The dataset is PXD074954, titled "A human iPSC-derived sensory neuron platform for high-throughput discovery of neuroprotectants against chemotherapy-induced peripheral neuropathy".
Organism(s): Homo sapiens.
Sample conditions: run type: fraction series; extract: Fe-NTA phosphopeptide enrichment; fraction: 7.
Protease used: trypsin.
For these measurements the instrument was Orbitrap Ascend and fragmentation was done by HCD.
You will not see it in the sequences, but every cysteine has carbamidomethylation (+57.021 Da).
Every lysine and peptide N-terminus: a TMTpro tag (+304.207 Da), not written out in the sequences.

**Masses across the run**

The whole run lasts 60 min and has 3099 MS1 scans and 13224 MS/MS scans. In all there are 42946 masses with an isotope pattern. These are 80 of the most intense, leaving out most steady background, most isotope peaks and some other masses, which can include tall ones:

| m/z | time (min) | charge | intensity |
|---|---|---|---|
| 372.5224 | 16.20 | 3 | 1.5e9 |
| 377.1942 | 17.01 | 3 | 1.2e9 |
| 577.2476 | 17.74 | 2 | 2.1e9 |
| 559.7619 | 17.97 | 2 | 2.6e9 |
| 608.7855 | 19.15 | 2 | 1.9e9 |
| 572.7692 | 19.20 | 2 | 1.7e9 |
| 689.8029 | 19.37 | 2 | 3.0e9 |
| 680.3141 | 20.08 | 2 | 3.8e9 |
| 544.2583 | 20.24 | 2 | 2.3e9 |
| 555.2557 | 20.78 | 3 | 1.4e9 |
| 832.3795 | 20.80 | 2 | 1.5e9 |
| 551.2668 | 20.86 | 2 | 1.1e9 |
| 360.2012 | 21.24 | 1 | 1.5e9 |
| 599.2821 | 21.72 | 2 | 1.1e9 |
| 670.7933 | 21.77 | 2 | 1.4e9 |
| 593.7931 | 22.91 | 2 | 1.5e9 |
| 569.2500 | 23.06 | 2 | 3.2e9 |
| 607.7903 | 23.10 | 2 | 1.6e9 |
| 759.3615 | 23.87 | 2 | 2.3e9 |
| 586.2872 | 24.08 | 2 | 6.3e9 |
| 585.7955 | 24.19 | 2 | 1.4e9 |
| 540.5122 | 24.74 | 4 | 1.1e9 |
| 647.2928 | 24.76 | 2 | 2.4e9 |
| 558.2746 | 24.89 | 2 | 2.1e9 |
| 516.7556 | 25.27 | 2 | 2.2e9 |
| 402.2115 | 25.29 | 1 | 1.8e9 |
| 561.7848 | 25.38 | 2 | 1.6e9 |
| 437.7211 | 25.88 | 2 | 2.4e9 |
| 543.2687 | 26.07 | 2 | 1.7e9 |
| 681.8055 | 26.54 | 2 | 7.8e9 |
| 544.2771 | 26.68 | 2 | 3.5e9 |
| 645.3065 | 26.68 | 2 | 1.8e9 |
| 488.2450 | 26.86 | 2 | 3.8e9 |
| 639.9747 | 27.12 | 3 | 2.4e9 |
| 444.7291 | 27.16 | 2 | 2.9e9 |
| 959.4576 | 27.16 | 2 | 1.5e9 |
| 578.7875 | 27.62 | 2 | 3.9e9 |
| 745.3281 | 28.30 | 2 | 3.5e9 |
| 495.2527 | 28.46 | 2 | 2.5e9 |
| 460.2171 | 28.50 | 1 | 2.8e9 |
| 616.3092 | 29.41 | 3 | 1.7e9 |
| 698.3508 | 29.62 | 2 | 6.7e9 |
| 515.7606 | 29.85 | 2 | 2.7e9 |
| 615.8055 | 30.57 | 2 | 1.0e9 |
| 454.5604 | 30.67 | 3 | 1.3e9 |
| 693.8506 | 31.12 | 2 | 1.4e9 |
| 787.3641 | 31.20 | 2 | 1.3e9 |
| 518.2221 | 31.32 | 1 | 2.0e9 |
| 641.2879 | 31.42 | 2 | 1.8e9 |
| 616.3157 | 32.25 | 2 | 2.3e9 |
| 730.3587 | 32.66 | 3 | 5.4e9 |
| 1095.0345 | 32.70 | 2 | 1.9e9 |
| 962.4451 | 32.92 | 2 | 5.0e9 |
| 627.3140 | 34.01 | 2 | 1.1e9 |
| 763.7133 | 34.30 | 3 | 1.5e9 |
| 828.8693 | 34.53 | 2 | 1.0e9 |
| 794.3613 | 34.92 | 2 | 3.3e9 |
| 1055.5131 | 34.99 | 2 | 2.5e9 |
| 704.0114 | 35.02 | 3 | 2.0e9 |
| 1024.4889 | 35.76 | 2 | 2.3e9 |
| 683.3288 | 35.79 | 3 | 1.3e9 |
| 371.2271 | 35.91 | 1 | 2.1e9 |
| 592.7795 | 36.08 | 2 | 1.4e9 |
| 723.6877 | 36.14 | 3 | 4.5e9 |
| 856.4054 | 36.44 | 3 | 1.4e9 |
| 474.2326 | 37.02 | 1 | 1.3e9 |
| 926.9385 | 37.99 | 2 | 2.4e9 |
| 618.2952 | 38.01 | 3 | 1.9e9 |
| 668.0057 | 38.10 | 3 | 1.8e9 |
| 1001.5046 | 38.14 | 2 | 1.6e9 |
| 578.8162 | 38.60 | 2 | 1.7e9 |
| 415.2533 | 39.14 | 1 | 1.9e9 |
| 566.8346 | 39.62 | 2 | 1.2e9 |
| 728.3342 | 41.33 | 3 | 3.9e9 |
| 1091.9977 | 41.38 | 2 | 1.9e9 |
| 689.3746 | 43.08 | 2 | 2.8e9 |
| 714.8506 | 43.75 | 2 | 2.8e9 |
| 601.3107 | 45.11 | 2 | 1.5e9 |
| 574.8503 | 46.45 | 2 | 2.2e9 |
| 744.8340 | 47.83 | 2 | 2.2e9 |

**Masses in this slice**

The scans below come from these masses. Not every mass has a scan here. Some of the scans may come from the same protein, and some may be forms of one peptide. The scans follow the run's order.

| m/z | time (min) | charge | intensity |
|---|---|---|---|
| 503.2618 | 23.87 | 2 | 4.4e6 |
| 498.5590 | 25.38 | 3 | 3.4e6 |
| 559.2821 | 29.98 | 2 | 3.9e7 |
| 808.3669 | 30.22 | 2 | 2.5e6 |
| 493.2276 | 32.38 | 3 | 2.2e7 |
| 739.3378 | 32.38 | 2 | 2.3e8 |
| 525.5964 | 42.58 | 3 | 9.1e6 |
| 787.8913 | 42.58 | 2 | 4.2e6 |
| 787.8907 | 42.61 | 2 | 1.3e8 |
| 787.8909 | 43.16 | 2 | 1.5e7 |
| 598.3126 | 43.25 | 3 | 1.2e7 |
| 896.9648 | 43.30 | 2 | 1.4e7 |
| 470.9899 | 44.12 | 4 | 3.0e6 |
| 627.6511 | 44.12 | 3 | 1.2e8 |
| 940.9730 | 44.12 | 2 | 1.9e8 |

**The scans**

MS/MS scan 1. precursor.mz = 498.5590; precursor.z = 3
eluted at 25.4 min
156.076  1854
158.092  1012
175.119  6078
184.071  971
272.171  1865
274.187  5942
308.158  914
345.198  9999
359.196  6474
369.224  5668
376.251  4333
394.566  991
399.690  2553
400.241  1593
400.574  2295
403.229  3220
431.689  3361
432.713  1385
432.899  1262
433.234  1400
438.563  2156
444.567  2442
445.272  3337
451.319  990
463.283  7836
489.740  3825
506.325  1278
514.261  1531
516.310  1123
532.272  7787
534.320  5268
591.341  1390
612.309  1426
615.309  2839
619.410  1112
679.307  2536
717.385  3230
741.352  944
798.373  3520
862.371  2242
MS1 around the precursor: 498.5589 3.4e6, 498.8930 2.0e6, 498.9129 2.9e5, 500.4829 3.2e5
Identified fragments:
b2: 463.283
y4: 532.272
y1: 175.119
y2: 274.187
b3: 534.320
b1: 376.251
y8-H3PO4++: 431.689
b2-H2O: 445.272
b6-H3PO4: 717.385
y3: 403.229
y5-CH4SO: 615.309
y5: 679.307
y8-H3PO4: 862.371
y4-H2O: 514.261
b4: 591.341
a3: 506.325
b3-H2O: 516.310
y1-NH3: 158.092
Putative IDs:
#1 ASAGS[Phospho]GM[Oxidation]EEVR: 0.99
Protein: Transmembrane protein 47 (TMEM47, Q9BQJ4)

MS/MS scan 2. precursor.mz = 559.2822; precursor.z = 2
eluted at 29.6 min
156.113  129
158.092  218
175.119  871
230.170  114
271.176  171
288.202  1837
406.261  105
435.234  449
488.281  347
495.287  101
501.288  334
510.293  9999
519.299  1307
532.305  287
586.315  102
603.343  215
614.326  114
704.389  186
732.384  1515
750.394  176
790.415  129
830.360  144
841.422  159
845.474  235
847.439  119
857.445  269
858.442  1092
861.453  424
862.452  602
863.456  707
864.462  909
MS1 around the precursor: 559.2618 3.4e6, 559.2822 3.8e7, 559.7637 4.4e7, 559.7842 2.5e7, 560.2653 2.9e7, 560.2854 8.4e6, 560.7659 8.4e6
Identified fragments:
parent-H3PO4++: 510.293
y2: 288.202
b5-H3PO4: 732.384
y1: 175.119
y4: 488.281
b3-H3PO4: 532.305
b6-H3PO4: 845.474
y1-NH3: 158.092
b4-H3PO4: 603.343
y2-NH3: 271.176
b5: 830.360
y6-H3PO4: 614.326
b1: 406.261
Putative IDs:
#1 TGS[Phospho]AEIR: 0.80
#2 TGS[Phospho]AELR: 0.20
Mass alone cannot separate the I and L versions.
Protein: Tripartite motif-containing protein 3 (TRIM3, O75382) (or a close relative)

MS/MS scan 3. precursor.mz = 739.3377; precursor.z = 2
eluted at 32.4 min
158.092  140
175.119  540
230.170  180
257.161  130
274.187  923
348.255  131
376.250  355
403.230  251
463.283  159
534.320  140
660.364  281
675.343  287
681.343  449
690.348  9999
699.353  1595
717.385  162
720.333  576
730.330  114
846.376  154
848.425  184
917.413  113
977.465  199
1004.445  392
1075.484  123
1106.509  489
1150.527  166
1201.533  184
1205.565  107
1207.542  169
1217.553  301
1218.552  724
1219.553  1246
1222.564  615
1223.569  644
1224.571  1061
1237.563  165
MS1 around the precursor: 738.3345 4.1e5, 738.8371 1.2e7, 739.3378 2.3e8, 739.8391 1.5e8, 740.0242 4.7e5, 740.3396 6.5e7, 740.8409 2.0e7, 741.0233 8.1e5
Against scan 1, this peptide measures about 15.99 Da lighter. The peaks in common include scan 1's b1, b2, b3, y1, y2 and y3.
Identified fragments:
parent-H3PO4++: 690.348
y2: 274.187
y6: 720.333
y1: 175.119
b9-H3PO4: 1106.509
y10-H3PO4: 1004.445
b1: 376.250
b5-H3PO4: 660.364
y3: 403.230
b8-H3PO4: 977.465
b7-H3PO4: 848.425
b6-H3PO4: 717.385
b2: 463.283
y8-H3PO4: 846.376
y1-NH3: 158.092
b3: 534.320
a1: 348.255
y2-NH3: 257.161
parent-H2O++: 730.330
y9-H3PO4: 917.413
b10-H3PO4: 1205.565
Putative IDs:
#1 ASAGS[Phospho]GMEEVR: 0.99
Protein: Transmembrane protein 47 (TMEM47, Q9BQJ4)

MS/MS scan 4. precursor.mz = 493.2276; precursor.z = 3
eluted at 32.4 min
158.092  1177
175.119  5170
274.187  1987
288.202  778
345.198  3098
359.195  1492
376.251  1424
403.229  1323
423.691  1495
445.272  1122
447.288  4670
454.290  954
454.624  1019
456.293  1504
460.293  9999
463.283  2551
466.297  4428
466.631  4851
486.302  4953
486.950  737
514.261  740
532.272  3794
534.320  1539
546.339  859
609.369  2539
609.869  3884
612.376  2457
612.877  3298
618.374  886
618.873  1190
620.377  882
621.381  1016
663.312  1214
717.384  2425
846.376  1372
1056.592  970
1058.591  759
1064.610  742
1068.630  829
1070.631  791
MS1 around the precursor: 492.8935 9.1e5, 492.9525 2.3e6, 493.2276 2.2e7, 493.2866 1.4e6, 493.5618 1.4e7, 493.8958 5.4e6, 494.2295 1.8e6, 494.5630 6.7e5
The same neutral mass as scan 3, in a different charge state and at about the same time. The peaks in common include scan 3's b1, b2, b3, y1, y2 and y3.
Identified fragments:
y1: 175.119
y4: 532.272
b2: 463.283
b6-H3PO4: 717.384
y2: 274.187
b3: 534.320
y8-H3PO4++: 423.691
b1: 376.251
y8-H3PO4: 846.376
y3: 403.229
y5: 663.312
y1-NH3: 158.092
b2-H2O: 445.272
y4-H2O: 514.261
Putative IDs:
#1 ASAGS[Phospho]GMEEVR: 0.99
Protein: Transmembrane protein 47 (TMEM47, Q9BQJ4)

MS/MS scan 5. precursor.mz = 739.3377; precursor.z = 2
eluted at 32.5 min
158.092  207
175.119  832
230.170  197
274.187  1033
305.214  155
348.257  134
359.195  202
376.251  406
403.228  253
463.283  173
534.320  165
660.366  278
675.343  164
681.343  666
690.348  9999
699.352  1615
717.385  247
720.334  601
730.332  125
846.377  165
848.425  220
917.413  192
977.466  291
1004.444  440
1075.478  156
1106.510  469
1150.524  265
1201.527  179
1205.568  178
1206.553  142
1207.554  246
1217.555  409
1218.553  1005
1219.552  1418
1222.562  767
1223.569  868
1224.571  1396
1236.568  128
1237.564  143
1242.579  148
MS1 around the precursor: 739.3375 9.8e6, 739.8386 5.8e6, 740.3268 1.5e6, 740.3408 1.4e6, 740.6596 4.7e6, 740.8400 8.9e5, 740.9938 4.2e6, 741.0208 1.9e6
The same precursor as scan 3 and at about the same time. Recurring here: that scan's b1, b2, b3, y1, y2, y3 and y6.
Identified fragments:
parent-H3PO4++: 690.348
y2: 274.187
y1: 175.119
y6: 720.334
b9-H3PO4: 1106.510
y10-H3PO4: 1004.444
b1: 376.251
b8-H3PO4: 977.466
b5-H3PO4: 660.366
y3: 403.228
b6-H3PO4: 717.385
b7-H3PO4: 848.425
y1-NH3: 158.092
y9-H3PO4: 917.413
b10-H3PO4: 1205.568
b2: 463.283
y8-H3PO4: 846.377
b3: 534.320
tag ion: 305.214
a1: 348.257
parent-H2O++: 730.332
Putative IDs:
#1 ASAGS[Phospho]GMEEVR: 0.99
Protein: Transmembrane protein 47 (TMEM47, Q9BQJ4)

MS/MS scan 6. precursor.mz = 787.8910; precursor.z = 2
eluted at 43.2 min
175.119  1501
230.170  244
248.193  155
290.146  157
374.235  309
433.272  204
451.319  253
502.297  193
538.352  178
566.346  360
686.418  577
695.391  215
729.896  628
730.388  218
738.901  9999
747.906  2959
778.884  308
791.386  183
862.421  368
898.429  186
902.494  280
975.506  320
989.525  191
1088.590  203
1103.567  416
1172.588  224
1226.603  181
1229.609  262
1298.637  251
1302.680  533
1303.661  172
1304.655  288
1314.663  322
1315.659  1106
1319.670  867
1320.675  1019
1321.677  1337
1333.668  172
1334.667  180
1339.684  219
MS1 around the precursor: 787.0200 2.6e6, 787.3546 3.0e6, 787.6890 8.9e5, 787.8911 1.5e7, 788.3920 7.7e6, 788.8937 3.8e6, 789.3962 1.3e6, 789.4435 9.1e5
Identified fragments:
parent-H3PO4++: 738.901
y1: 175.119
y6: 686.418
b10-H3PO4: 1302.680
y10: 1103.567
b6-H3PO4: 862.421
b7-H3PO4: 975.506
parent-H2O++: 778.884
y8: 902.494
b8-H3PO4: 1088.590
y4: 502.297
y9: 989.525
b5-H3PO4: 791.386
y2: 290.146
Putative IDs:
#1 S[Phospho]NSSEALLVDR: 0.99
Protein: Coiled-coil domain-containing protein 120 (CCDC120, Q96HB5)

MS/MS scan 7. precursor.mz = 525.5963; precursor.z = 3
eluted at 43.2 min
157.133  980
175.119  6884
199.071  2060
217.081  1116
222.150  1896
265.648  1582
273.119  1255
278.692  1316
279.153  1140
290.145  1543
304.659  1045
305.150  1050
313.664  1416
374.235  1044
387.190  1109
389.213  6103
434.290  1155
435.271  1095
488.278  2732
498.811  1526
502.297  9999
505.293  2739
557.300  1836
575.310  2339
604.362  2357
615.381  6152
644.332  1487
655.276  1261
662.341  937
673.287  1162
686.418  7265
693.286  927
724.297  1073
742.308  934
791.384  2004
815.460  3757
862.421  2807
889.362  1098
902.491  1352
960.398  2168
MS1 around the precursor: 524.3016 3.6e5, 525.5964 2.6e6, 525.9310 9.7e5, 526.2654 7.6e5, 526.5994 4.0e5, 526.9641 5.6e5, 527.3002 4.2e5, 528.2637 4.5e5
The same neutral mass as scan 6, in a different charge state and at about the same time. Recurring here: that scan's y1, y2, y4, y6 and y8.
Identified fragments:
y4: 502.297
y6: 686.418
y1: 175.119
y5: 615.381
y3: 389.213
y7: 815.460
b6-H3PO4: 862.421
b2-H3PO4: 488.278
b3-H3PO4: 575.310
b6: 960.398
internal-SE-H2O: 199.071
b5-H3PO4: 791.384
y2: 290.145
y8: 902.491
b3-H2O: 655.276
y2-NH3: 273.119
b3: 673.287
internal-SE: 217.081
b5: 889.362
b4-H3PO4: 662.341
b4-H2O: 742.308
Putative IDs:
#1 S[Phospho]NSSEALLVDR: 0.98
Protein: Coiled-coil domain-containing protein 120 (CCDC120, Q96HB5)

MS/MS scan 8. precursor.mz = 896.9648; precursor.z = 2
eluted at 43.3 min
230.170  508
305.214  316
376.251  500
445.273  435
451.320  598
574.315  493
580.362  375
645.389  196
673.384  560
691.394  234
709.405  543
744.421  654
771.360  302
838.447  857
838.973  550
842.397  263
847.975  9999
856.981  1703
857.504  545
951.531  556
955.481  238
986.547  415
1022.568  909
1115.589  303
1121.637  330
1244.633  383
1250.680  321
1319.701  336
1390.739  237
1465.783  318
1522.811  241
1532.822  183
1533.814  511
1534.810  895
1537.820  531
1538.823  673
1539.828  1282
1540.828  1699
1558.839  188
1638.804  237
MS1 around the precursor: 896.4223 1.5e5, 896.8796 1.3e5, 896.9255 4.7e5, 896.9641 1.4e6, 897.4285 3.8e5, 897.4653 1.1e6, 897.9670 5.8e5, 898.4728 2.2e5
Identified fragments:
parent-H3PO4++: 847.975
y6: 1022.568
y4: 838.447
b5-H3PO4: 744.421
y1: 451.320
b4-H3PO4: 673.384
y5: 951.531
b6-H3PO4: 857.504
y3: 709.405
b1: 376.251
b3-H3PO4: 574.315
b2-H3PO4: 445.273
b7-H3PO4: 986.547
b9-H3PO4: 1244.633
y2: 580.362
y9-H3PO4: 1319.701
y7: 1121.637
y8: 1250.680
tag ion: 305.214
b8-H3PO4: 1115.589
b4: 771.360
b5: 842.397
b6: 955.481
y3-H2O: 691.394
Putative IDs:
#1 AS[Phospho]EVAIEEEK: 0.99
Protein: Deoxynucleotidyltransferase terminal-interacting protein 2 (DNTTIP2, Q5QJE6)

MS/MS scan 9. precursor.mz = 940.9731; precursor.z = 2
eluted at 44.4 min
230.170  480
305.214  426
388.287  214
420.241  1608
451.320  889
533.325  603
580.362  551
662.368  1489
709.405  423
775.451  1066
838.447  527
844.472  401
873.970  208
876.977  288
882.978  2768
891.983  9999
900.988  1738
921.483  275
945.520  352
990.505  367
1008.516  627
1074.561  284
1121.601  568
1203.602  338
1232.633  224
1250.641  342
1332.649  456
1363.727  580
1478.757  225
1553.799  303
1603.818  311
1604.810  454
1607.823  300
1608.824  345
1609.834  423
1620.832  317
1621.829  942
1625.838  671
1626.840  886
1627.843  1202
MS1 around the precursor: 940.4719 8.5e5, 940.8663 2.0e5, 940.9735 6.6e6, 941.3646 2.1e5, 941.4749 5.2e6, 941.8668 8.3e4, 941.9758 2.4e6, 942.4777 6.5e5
Identified fragments:
parent-H3PO4++: 891.983
b1: 420.241
b3: 662.368
b4: 775.451
y1: 451.320
y6-H3PO4: 1008.516
b2: 533.325
y9-H3PO4: 1363.727
y7-H3PO4: 1121.601
y2: 580.362
y4: 838.447
b9-H3PO4: 1332.649
tag ion: 305.214
y3: 709.405
b5-H3PO4: 844.472
b6-H3PO4: 945.520
y8-H3PO4: 1250.641
b8-H3PO4: 1203.602
b7-H3PO4: 1074.561
y5-H2O: 921.483
Putative IDs:
#1 DIEIS[Phospho]TEEEK: 0.60
#2 DIEIST[Phospho]EEEK: 0.40
The site of the modification is ambiguous.
Protein: La-related protein 7 (LARP7, Q4G0J3)

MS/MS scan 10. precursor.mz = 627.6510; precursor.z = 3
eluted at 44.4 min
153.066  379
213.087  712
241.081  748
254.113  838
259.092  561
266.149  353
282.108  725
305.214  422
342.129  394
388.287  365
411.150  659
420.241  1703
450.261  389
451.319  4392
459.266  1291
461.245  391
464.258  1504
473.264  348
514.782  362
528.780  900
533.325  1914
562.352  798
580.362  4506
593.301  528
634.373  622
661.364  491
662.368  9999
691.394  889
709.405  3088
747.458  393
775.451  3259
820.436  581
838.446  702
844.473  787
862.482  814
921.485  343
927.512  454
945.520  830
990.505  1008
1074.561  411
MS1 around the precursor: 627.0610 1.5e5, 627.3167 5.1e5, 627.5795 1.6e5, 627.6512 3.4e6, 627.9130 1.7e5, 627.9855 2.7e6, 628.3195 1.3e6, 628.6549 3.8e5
Identified fragments:
b3: 662.368
y2: 580.362
y1: 451.319
b4: 775.451
y3: 709.405
b2: 533.325
b1: 420.241
y3-H2O: 691.394
b6-H3PO4: 945.520
b5: 862.482
y2-H2O: 562.352
b5-H2O: 844.473
internal-EE-H2O: 241.081
y4: 838.446
a3: 634.373
y4-H2O: 820.436
internal-EE: 259.092
tag ion: 305.214
b7-H3PO4: 1074.561
a4: 747.458
y5-H3PO4++: 461.245
y5-H3PO4: 921.485
Putative IDs:
#1 DIEIST[Phospho]EEEK: 0.95
Protein: La-related protein 7 (LARP7, Q4G0J3)

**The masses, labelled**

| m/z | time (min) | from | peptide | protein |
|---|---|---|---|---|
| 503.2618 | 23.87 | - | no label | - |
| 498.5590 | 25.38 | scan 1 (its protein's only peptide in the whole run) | ASAGS[Phospho]GM[Oxidation]EEVR | TMEM47 (rests on one peptide) |
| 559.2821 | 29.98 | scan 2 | TGS[Phospho]AEIR (I or L uncertain) | TRIM3 (or a close relative) |
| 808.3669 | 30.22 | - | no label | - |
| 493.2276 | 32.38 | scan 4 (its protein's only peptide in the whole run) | ASAGS[Phospho]GMEEVR | TMEM47 (rests on one peptide) |
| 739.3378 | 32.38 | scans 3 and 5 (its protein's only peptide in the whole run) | ASAGS[Phospho]GMEEVR | TMEM47 (rests on one peptide) |
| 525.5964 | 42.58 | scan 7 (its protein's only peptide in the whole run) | S[Phospho]NSSEALLVDR | CCDC120 (rests on one peptide) |
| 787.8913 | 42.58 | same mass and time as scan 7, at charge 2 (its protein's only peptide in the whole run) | S[Phospho]NSSEALLVDR | CCDC120 (rests on one peptide) |
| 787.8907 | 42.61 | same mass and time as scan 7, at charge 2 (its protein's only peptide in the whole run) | S[Phospho]NSSEALLVDR | CCDC120 (rests on one peptide) |
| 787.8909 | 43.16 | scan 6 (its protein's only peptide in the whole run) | S[Phospho]NSSEALLVDR | CCDC120 (rests on one peptide) |
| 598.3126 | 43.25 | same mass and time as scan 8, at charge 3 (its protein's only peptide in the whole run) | AS[Phospho]EVAIEEEK | DNTTIP2 (rests on one peptide) |
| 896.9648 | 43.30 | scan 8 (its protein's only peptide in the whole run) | AS[Phospho]EVAIEEEK | DNTTIP2 (rests on one peptide) |
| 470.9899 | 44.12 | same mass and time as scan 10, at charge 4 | DIEIST[Phospho]EEEK | LARP7 |
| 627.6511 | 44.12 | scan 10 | DIEIST[Phospho]EEEK | LARP7 |
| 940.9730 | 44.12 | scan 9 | DIEIS[Phospho]TEEEK (site uncertain) | LARP7 |